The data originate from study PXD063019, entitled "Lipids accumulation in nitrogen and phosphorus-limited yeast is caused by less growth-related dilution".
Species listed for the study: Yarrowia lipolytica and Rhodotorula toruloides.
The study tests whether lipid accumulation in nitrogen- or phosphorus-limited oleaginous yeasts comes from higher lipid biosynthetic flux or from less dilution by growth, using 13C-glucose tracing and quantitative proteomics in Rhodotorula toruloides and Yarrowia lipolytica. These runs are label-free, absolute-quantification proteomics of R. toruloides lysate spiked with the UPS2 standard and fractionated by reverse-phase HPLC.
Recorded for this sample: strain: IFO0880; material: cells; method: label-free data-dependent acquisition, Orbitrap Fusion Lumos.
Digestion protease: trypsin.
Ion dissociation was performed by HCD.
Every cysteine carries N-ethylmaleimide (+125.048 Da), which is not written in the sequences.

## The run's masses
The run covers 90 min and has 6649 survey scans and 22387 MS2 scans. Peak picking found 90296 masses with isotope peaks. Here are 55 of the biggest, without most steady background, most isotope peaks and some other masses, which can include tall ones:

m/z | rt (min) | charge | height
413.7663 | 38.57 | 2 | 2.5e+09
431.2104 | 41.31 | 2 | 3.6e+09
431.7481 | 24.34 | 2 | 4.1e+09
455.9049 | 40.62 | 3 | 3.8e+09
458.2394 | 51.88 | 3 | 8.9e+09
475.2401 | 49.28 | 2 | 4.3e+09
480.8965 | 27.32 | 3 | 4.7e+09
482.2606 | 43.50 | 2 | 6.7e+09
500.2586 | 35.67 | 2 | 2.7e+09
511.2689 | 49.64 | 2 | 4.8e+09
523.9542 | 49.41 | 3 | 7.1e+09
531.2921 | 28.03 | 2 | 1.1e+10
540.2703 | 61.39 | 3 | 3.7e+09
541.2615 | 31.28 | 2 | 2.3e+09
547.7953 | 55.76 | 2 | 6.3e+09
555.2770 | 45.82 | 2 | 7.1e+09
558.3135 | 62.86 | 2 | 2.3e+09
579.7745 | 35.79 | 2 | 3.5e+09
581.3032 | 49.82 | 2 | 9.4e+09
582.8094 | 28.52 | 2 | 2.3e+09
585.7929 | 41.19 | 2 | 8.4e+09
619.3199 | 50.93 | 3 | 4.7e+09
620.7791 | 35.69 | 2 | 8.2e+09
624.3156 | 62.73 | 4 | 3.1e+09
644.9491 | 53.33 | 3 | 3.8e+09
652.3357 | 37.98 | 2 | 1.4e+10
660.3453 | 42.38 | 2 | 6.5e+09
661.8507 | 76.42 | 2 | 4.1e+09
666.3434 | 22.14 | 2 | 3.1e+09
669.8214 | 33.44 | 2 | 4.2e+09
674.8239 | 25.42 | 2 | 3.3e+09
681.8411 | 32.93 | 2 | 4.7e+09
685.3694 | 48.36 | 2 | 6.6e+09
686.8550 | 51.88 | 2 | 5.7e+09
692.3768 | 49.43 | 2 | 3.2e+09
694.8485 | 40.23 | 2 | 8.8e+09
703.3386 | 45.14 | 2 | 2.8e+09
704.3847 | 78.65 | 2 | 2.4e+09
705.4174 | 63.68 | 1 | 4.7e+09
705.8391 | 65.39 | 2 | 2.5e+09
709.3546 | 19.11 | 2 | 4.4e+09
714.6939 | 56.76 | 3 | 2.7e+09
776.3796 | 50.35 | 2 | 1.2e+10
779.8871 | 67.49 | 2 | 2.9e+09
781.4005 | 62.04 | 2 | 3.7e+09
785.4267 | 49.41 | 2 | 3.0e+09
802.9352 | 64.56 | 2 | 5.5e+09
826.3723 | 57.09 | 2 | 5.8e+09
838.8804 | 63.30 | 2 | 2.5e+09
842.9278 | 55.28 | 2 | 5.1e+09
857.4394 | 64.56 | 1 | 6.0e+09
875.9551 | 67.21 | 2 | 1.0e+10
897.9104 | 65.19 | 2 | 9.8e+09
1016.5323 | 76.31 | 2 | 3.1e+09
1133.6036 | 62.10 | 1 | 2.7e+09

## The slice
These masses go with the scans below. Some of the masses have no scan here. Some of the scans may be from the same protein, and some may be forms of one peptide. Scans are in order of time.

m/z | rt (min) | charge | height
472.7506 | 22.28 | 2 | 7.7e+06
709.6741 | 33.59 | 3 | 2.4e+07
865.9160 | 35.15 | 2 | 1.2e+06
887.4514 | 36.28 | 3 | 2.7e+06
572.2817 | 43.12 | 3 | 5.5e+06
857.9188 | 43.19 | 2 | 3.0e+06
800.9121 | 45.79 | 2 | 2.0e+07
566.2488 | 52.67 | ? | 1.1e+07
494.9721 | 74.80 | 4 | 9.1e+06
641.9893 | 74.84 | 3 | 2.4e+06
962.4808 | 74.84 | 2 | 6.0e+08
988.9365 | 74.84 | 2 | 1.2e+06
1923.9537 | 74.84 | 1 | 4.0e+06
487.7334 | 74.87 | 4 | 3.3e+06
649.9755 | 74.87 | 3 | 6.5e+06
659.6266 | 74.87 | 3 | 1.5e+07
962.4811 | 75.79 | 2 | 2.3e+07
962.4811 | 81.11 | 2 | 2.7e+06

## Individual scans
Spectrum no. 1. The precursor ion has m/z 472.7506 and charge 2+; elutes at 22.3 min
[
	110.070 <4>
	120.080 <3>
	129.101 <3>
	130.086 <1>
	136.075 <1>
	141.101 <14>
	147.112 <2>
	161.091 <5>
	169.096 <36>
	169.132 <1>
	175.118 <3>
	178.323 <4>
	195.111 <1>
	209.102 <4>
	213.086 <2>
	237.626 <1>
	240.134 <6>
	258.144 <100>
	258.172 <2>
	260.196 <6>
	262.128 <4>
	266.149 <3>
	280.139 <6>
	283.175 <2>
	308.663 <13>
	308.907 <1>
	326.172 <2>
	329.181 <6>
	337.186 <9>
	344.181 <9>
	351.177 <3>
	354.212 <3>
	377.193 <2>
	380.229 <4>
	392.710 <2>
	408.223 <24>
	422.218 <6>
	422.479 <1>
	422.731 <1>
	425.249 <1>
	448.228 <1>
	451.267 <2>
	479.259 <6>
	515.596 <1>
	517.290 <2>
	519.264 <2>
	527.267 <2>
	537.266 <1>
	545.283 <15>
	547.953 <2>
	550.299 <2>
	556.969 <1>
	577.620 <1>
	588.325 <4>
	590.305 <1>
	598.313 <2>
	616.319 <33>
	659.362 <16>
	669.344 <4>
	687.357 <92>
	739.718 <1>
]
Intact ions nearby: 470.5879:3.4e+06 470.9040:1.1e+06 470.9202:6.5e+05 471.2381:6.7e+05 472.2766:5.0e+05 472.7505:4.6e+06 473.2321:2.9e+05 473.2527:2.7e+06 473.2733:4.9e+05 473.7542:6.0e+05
Top candidate: HAAPPAAAPAA
How sure: firm, 99%
Not ruled out: none in contention
Ions assigned: 161.091 -> y2; 258.144 -> y3; 329.181 -> y4; 209.102 -> b2; 280.139 -> b3; 377.193 -> b4; 237.626 -> b5^2; 545.283 -> b6; 616.319 -> b7; 308.663 -> b7^2; 687.357 -> b8; 344.181 -> b8^2; 392.710 -> b9^2; 240.134 -> y3-H2O; 262.128 -> b3-H2O; 527.267 -> b6-H2O; 598.313 -> b7-H2O; 669.344 -> b8-H2O; 517.290 -> a6; 588.325 -> a7; 659.362 -> a8; 141.101 -> int(AP-CO); 169.096 -> int(AP); 195.111 -> int(PP); 266.149 -> int(APP); 337.186 -> int(AAPP); 408.223 -> int(PPAAA); 479.259 -> int(PAAAPA); 110.070 -> imm H

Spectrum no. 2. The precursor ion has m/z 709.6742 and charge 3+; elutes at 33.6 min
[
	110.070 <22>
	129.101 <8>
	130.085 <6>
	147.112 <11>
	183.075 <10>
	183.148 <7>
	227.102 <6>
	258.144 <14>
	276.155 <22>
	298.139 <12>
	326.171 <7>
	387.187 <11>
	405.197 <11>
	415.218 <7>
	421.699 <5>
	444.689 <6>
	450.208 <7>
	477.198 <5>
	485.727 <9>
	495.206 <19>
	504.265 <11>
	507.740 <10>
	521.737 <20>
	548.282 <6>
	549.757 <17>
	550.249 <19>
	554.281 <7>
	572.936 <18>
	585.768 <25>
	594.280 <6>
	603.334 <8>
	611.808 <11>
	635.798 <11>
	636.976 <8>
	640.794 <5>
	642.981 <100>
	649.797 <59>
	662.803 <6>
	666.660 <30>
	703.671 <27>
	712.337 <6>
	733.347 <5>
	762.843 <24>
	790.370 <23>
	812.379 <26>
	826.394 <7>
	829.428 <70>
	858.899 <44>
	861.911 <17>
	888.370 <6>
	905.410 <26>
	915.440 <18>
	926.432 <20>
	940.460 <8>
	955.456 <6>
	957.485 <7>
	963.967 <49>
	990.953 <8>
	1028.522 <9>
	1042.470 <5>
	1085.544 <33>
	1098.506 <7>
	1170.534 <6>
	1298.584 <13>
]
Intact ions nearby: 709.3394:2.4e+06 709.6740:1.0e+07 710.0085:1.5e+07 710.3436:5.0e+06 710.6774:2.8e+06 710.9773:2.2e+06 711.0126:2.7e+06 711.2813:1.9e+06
Top candidate: (ac)-SAPLHNNEHGAQPEVVEEK
How sure: firm, 99%
Not ruled out: none in contention
Ions assigned: 147.112 -> y1; 276.155 -> y2; 405.197 -> y3; 504.265 -> y4; 603.334 -> y5; 829.428 -> y7; 415.218 -> y7^2; 957.485 -> y8; 1028.522 -> y9; 1085.544 -> y10; 611.808 -> y11^2; 733.347 -> y13^2; 790.370 -> y14^2; 858.899 -> y15^2; 915.440 -> y16^2; 963.967 -> y17^2; 642.981 -> y17^3; 666.660 -> y18^3; 298.139 -> b3; 548.282 -> b5; 905.410 -> b8; 1042.470 -> b9; 521.737 -> b9^2; 550.249 -> b10^2; 1170.534 -> b11; 585.768 -> b11^2; 1298.584 -> b12; 649.797 -> b12^2; 762.843 -> b14^2; 812.379 -> b15^2; 861.911 -> b16^2; 926.432 -> b17^2; 990.953 -> b18^2; 129.101 -> y1-H2O; 130.085 -> y1-NH3; 258.144 -> y2-H2O; 387.187 -> y3-H2O; 940.460 -> y8-NH3; 955.456 -> y17-NH3^2; 183.075 -> b2-H2O; 640.794 -> b12-H2O^2; 703.671 -> precursor-H2O^3; 227.102 -> int(PE); 326.171 -> int(PEV); 554.281 -> int(PEVVE); 110.070 -> imm H

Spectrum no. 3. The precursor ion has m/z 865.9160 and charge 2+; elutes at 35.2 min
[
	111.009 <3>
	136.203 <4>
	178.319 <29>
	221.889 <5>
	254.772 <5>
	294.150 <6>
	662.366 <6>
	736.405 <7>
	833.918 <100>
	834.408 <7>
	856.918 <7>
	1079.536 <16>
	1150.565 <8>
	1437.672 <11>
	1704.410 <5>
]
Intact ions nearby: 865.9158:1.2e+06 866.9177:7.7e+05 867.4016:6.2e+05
Top candidate: RTEITYTVDATGEM(ox)K
How sure: tentative, 60%
Not ruled out: none in contention
Ions assigned: 294.150 -> y2; 1079.536 -> b9; 1150.565 -> b10; 1437.672 -> b13; 833.918 -> precursor-CH4SO^2; 856.918 -> precursor-H2O^2

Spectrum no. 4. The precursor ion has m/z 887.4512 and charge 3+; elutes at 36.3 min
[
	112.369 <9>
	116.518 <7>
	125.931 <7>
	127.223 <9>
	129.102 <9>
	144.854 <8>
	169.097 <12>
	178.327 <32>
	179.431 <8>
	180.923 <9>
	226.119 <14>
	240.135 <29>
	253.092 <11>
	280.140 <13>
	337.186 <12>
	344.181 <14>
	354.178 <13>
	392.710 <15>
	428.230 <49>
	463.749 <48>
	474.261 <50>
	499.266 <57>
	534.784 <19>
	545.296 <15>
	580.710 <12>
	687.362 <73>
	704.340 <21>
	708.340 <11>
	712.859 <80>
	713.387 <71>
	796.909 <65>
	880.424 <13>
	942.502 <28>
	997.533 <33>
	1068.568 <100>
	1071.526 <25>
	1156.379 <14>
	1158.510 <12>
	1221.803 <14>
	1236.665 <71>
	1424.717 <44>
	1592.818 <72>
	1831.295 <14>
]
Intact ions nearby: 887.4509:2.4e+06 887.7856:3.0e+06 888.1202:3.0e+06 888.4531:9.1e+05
Relative to scan 1, this peptide measures about 1715.85 Da heavier. Recurring here: scan 1's b3, b8, b8^2 and b9^2.
Top candidate: HAAPPAAAPAAAAPAPQQEGTAPAAPTEK
How sure: good, 90%
Not ruled out: none in contention
Ions assigned: 474.261 -> y4; 545.296 -> y5; 713.387 -> y7; 942.502 -> y10; 1071.526 -> y11; 1424.717 -> y14; 712.859 -> y14^2; 1592.818 -> y16; 796.909 -> y16^2; 280.140 -> b3; 687.362 -> b8; 344.181 -> b8^2; 392.710 -> b9^2; 428.230 -> b10^2; 463.749 -> b11^2; 997.533 -> b12; 499.266 -> b12^2; 1068.568 -> b13; 534.784 -> b13^2; 1236.665 -> b15; 129.102 -> y1-H2O; 704.340 -> y14-NH3^2; 169.097 -> int(AP); 226.119 -> int(PQ); 240.135 -> int(AAP); 354.178 -> int(PQQ)

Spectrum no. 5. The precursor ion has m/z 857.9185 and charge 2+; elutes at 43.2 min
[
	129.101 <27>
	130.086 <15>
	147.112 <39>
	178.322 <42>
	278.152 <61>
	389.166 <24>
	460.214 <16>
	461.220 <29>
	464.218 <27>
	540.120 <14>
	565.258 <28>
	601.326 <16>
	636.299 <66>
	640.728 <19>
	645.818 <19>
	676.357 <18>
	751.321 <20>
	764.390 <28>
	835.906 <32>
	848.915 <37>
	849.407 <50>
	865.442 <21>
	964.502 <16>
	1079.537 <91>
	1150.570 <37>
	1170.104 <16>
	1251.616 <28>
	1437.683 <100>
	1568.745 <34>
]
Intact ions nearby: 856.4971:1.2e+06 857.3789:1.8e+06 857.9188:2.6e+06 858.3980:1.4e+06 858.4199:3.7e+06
Top candidate: RTEITYTVDATGEMK
How sure: firm, 99%
Not ruled out: none in contention
Ions assigned: 147.112 -> y1; 278.152 -> y2; 464.218 -> y4; 565.258 -> y5; 636.299 -> y6; 751.321 -> y7; 601.326 -> b5; 764.390 -> b6; 865.442 -> b7; 964.502 -> b8; 1079.537 -> b9; 1150.570 -> b10; 1251.616 -> b11; 1437.683 -> b13; 1568.745 -> b14; 129.101 -> y1-H2O; 130.086 -> y1-NH3; 645.818 -> b12-H2O^2; 848.915 -> precursor-H2O^2; 849.407 -> precursor-NH3^2

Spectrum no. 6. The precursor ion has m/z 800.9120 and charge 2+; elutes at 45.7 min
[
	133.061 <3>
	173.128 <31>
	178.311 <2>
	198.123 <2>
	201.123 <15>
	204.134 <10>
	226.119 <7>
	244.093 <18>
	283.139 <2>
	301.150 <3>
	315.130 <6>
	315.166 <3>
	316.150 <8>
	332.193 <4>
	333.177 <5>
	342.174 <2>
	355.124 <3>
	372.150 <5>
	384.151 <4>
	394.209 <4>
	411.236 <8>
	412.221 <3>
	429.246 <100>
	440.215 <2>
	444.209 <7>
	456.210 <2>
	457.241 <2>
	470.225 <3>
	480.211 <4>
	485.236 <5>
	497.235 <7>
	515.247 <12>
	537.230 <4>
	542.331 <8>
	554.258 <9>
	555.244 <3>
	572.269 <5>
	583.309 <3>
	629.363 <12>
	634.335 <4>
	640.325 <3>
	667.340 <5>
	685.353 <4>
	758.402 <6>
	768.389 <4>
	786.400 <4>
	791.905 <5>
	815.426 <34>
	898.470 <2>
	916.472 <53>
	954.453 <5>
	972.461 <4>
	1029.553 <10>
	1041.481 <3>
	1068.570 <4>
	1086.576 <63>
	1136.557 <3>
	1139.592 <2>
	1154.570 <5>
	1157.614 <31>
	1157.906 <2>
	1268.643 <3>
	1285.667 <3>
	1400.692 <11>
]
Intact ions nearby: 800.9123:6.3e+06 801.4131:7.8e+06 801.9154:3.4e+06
Top candidate: SIDQAGLTGESLPQGK
How sure: firm, 99%
Not ruled out: none in contention
Ions assigned: 204.134 -> y2; 332.193 -> y3; 429.246 -> y4; 542.331 -> y5; 629.363 -> y6; 758.402 -> y7; 815.426 -> y8; 916.472 -> y9; 1029.553 -> y10; 1086.576 -> y11; 1157.614 -> y12; 1285.667 -> y13; 1400.692 -> y14; 201.123 -> b2; 316.150 -> b3; 444.209 -> b4; 515.247 -> b5; 572.269 -> b6; 685.353 -> b7; 786.400 -> b8; 972.461 -> b10; 315.166 -> y3-NH3; 411.236 -> y4-H2O; 412.221 -> y4-NH3; 898.470 -> y9-H2O; 1068.570 -> y11-H2O; 1268.643 -> y13-NH3; 634.335 -> y13-H2O^2; 497.235 -> b5-H2O; 554.258 -> b6-H2O; 555.244 -> b6-NH3; 667.340 -> b7-H2O; 768.389 -> b8-H2O; 954.453 -> b10-H2O; 1041.481 -> b11-H2O; 1154.570 -> b12-H2O; 173.128 -> a2; 791.905 -> precursor-H2O^2; 198.123 -> int(PQ-CO); 226.119 -> int(PQ); 244.093 -> int(DQ); 283.139 -> int(PQG); 315.130 -> int(DQA); 372.150 -> int(DQAG)

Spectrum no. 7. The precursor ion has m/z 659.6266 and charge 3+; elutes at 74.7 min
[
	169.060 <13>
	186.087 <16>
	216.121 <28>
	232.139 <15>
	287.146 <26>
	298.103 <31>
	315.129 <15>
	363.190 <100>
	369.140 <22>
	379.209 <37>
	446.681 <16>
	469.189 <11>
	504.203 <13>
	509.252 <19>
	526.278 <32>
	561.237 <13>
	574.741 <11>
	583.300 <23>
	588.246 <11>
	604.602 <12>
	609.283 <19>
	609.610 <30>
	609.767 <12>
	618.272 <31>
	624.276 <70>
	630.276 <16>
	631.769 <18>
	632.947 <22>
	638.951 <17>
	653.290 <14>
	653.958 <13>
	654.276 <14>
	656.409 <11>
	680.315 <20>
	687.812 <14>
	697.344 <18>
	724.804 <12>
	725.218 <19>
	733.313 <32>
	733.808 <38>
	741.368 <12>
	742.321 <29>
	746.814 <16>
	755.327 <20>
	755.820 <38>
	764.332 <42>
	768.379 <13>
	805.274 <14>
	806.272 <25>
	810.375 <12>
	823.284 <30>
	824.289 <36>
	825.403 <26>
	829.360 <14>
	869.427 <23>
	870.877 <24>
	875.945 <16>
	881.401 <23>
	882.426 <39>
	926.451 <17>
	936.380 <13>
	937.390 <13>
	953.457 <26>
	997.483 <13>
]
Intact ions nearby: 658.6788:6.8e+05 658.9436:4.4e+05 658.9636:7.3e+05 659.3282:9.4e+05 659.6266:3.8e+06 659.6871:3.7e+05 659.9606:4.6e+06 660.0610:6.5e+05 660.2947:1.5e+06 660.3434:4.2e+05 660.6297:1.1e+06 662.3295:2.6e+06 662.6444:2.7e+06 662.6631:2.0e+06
Top candidate: QGEAEGVVIATGANTFFGR plus an iron(III) ion in place of three protons (+52.911 Da), site not determined
How sure: good, 90%
Not ruled out: none in contention
Ions assigned: 232.139 -> y2; 379.209 -> y3; 526.278 -> y4; 741.368 -> y6; 869.427 -> y8; 186.087 -> b2; 315.129 -> b3; 823.284 -> b8; 936.380 -> b9; 509.252 -> y4-NH3; 953.457 -> y9-NH3; 169.060 -> b2-NH3; 298.103 -> b3-NH3; 369.140 -> b4-NH3; 805.274 -> b8-H2O; 653.958 -> precursor-NH3^3; 937.390 -> b9+i

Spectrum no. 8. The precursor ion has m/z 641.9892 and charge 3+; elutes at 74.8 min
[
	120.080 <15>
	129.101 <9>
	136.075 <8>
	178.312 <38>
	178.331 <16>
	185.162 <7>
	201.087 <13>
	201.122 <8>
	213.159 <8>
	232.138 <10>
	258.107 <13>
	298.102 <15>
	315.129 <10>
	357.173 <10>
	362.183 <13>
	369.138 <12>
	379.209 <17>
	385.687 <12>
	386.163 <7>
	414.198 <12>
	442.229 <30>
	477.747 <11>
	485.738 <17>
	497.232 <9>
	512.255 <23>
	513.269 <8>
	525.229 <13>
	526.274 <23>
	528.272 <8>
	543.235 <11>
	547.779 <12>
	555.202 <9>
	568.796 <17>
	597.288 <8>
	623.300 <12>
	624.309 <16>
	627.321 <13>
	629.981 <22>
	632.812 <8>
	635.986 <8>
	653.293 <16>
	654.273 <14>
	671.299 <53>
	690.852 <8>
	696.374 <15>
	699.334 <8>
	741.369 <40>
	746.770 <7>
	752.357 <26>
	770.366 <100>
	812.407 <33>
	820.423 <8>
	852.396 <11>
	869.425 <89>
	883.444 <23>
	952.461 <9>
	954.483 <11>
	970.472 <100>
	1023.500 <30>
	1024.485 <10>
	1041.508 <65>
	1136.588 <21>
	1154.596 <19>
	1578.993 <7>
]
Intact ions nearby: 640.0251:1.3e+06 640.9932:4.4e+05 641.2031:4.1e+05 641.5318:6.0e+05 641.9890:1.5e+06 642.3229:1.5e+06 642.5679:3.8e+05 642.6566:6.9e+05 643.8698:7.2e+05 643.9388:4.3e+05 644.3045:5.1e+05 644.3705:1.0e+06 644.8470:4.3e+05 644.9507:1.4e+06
Compared with scan 7, the neutral mass is about 52.91 Da lighter. The peaks in common include that scan's b3, y2, y3, y4, y6 and y8. Moved by the same mass: that scan's b8 to 770.366.
Top candidate: QGEAEGVVIATGANTFFGR
How sure: firm, 99%
Not ruled out: none in contention
Ions assigned: 232.138 -> y2; 379.209 -> y3; 526.274 -> y4; 627.321 -> y5; 741.369 -> y6; 812.407 -> y7; 869.425 -> y8; 970.472 -> y9; 485.738 -> y9^2; 1041.508 -> y10; 1154.596 -> y11; 315.129 -> b3; 386.163 -> b4; 671.299 -> b7; 770.366 -> b8; 883.444 -> b9; 954.483 -> b10; 362.183 -> y3-NH3; 852.396 -> y8-NH3; 952.461 -> y9-H2O; 1023.500 -> y10-H2O; 1024.485 -> y10-NH3; 512.255 -> y10-H2O^2; 1136.588 -> y11-H2O; 568.796 -> y11-H2O^2; 696.374 -> y14-H2O^2; 298.102 -> b3-NH3; 369.138 -> b4-NH3; 555.202 -> b6-NH3; 653.293 -> b7-H2O; 654.273 -> b7-NH3; 752.357 -> b8-H2O; 635.986 -> precursor-H2O^3; 201.087 -> int(EA); 213.159 -> int(VI); 258.107 -> int(GEA); 357.173 -> int(AEGV); 120.080 -> imm F

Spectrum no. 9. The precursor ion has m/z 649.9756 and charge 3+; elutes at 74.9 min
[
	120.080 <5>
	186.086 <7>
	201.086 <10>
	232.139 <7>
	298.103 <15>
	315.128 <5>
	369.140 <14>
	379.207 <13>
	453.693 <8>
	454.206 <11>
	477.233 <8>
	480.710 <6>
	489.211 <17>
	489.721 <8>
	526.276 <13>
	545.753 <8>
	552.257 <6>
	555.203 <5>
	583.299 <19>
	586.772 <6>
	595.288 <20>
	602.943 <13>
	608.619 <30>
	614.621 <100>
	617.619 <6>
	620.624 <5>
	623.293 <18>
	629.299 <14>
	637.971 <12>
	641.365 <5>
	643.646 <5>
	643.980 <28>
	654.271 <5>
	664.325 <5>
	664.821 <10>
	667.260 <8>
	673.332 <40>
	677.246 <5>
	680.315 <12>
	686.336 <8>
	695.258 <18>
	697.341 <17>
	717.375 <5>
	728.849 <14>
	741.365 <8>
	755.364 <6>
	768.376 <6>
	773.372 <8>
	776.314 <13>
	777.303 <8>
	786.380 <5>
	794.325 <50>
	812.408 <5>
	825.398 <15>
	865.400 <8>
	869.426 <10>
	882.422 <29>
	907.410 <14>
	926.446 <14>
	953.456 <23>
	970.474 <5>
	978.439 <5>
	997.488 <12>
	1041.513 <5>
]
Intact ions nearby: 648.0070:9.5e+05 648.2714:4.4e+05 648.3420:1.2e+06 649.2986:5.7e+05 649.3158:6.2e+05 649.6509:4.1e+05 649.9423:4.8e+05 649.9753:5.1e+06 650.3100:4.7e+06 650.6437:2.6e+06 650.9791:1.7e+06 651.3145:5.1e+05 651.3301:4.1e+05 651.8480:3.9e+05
Against scan 8, the neutral mass is about 23.96 Da heavier. Shared peaks include scan 8's y2, y3, y4, y6, y7, y8, y9 and y10. Shifted by that mass: that scan's b7 to 695.258, b8 to 794.325, b9 to 907.410, b10 to 978.439.
Top candidate: QGEAEGVVIATGANTFFGR, carrying an aluminium ion in place of three protons (+23.958 Da) at an undetermined site
How sure: good, 90%
Not ruled out: none in contention
Ions assigned: 232.139 -> y2; 379.207 -> y3; 526.276 -> y4; 741.365 -> y6; 812.408 -> y7; 869.426 -> y8; 970.474 -> y9; 1041.513 -> y10; 186.086 -> b2; 315.128 -> b3; 695.258 -> b7; 794.325 -> b8; 907.410 -> b9; 978.439 -> b10; 953.456 -> y9-NH3; 477.233 -> y9-NH3^2; 773.372 -> y15-NH3^2; 298.103 -> b3-NH3; 369.140 -> b4-NH3; 677.246 -> b7-H2O; 776.314 -> b8-H2O; 777.303 -> b8-NH3; 667.260 -> a7; 643.980 -> precursor-H2O^3; 120.080 -> imm F

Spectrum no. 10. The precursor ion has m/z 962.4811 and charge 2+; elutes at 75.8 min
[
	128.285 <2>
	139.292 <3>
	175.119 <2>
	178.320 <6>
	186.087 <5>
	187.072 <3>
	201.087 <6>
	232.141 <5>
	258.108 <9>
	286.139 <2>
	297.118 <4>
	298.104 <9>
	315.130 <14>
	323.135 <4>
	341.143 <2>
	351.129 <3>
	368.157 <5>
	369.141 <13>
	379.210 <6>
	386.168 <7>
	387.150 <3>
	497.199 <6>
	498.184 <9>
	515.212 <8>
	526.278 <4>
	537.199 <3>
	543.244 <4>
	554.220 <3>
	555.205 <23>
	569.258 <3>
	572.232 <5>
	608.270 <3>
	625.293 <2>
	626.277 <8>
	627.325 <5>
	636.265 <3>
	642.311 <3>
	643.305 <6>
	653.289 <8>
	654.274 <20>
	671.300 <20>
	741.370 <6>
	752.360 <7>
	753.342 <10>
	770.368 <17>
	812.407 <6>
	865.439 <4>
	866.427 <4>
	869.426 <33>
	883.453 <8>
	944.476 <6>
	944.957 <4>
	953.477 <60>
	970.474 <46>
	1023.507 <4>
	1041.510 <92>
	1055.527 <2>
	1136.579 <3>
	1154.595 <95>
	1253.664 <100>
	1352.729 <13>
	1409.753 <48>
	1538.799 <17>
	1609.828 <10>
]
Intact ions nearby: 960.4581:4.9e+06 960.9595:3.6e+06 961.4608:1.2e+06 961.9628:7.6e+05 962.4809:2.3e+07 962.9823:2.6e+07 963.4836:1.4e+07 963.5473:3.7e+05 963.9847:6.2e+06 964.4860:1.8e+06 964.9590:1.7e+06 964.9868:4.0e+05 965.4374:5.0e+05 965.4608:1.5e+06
The same neutral mass as scan 8, at another charge. The peaks in common include that scan's y4, y5, y6, y7, y8, y9, y10 and y11.
Top candidate: QGEAEGVVIATGANTFFGR
How sure: firm, 99%
Not ruled out: none in contention
Ions assigned: 175.119 -> y1; 232.141 -> y2; 379.210 -> y3; 526.278 -> y4; 627.325 -> y5; 741.370 -> y6; 812.407 -> y7; 869.426 -> y8; 970.474 -> y9; 1041.510 -> y10; 1154.595 -> y11; 1253.664 -> y12; 1352.729 -> y13; 1409.753 -> y14; 1538.799 -> y15; 1609.828 -> y16; 186.087 -> b2; 315.130 -> b3; 386.168 -> b4; 515.212 -> b5; 572.232 -> b6; 671.300 -> b7; 770.368 -> b8; 883.453 -> b9; 1055.527 -> b11; 1023.507 -> y10-H2O; 1136.579 -> y11-H2O; 297.118 -> b3-H2O; 298.104 -> b3-NH3; 368.157 -> b4-H2O; 369.141 -> b4-NH3; 497.199 -> b5-H2O; 498.184 -> b5-NH3; 554.220 -> b6-H2O; 555.205 -> b6-NH3; 653.289 -> b7-H2O; 654.274 -> b7-NH3; 752.360 -> b8-H2O; 753.342 -> b8-NH3; 865.439 -> b9-H2O; 866.427 -> b9-NH3; 643.305 -> a7; 953.477 -> precursor-H2O^2; 187.072 -> int(GE); 201.087 -> int(EA); 258.108 -> int(GEA); 286.139 -> int(EGV); 387.150 -> int(GEAE)

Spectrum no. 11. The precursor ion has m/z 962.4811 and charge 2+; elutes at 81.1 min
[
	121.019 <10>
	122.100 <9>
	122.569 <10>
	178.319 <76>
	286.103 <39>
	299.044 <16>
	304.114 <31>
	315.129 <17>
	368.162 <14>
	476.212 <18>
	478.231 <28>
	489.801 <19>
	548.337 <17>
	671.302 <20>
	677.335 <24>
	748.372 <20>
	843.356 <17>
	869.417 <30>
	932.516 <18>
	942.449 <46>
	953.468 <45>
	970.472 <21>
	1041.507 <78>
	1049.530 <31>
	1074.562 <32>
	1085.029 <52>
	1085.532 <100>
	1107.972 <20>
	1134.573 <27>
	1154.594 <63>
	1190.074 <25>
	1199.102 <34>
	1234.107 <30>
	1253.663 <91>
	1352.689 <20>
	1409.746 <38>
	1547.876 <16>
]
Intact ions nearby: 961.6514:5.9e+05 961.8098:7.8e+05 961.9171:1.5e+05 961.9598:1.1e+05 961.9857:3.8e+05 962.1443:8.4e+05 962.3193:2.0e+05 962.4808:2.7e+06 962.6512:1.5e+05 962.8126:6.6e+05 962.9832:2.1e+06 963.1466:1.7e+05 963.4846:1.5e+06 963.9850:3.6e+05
The same precursor as scan 10, but 5 min later. Recurring here: that scan's b3, b7, y8, y9, y10, y11, y12 and y14.
Top candidate: QGEAEGVVIATGANTFFGR
How sure: good, 90%
Not ruled out: none in contention
Ions assigned: 869.417 -> y8; 970.472 -> y9; 1041.507 -> y10; 1154.594 -> y11; 1253.663 -> y12; 1409.746 -> y14; 315.129 -> b3; 671.302 -> b7; 953.468 -> precursor-H2O^2

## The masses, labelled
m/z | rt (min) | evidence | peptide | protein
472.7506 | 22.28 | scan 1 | HAAPPAAAPAA | Plasma membrane ATPase (A0A0K3C9M6)
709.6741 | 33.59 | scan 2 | (ac)-SAPLHNNEHGAQPEVVEEK | Plasma membrane ATPase (A0A0K3C9M6)
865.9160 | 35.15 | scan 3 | RTEITYTVDATGEM(ox)K (uncertain) | Plasma membrane ATPase (A0A0K3C9M6), if the peptide is right
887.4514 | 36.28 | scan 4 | HAAPPAAAPAAAAPAPQQEGTAPAAPTEK | Plasma membrane ATPase (A0A0K3C9M6)
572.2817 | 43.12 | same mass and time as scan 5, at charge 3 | RTEITYTVDATGEMK | Plasma membrane ATPase (A0A0K3C9M6)
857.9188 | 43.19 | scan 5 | RTEITYTVDATGEMK | Plasma membrane ATPase (A0A0K3C9M6)
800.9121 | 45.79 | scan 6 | SIDQAGLTGESLPQGK | Plasma membrane ATPase (A0A0K3C9M6)
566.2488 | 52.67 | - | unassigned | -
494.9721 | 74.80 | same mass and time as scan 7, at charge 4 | QGEAEGVVIATGANTFFGR with an iron(III) ion in place of three protons (+52.911 Da); the site is not settled | Plasma membrane ATPase (A0A0K3C9M6)
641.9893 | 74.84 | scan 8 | QGEAEGVVIATGANTFFGR | Plasma membrane ATPase (A0A0K3C9M6)
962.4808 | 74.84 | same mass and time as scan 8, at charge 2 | QGEAEGVVIATGANTFFGR | Plasma membrane ATPase (A0A0K3C9M6)
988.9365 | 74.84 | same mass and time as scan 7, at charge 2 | QGEAEGVVIATGANTFFGR with an iron(III) ion in place of three protons (+52.911 Da) (unlocalised) | Plasma membrane ATPase (A0A0K3C9M6)
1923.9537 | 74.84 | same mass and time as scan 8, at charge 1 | QGEAEGVVIATGANTFFGR | Plasma membrane ATPase (A0A0K3C9M6)
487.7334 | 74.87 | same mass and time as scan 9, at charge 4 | QGEAEGVVIATGANTFFGR, carrying an aluminium ion in place of three protons (+23.958 Da) at an undetermined site | Plasma membrane ATPase (A0A0K3C9M6)
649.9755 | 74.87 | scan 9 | QGEAEGVVIATGANTFFGR, carrying an aluminium ion in place of three protons (+23.958 Da) at an undetermined site | Plasma membrane ATPase (A0A0K3C9M6)
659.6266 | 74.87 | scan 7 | QGEAEGVVIATGANTFFGR and an iron(III) ion in place of three protons (+52.911 Da), position not fixed by the fragments | Plasma membrane ATPase (A0A0K3C9M6)
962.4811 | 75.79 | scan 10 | QGEAEGVVIATGANTFFGR | Plasma membrane ATPase (A0A0K3C9M6)
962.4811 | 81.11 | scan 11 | QGEAEGVVIATGANTFFGR | Plasma membrane ATPase (A0A0K3C9M6)

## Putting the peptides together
- Scans 1, 2, 4, 5, 6, 7, 8, 9, 10 and 11: 6 peptides of Plasma membrane ATPase (FGENESH: predicted gene_4.96, A0A0K3C9M6). These scans cover residues 2-49, 250-265, 279-297 and 481-495 of its 1001 residues. Scan 3 may belong here too.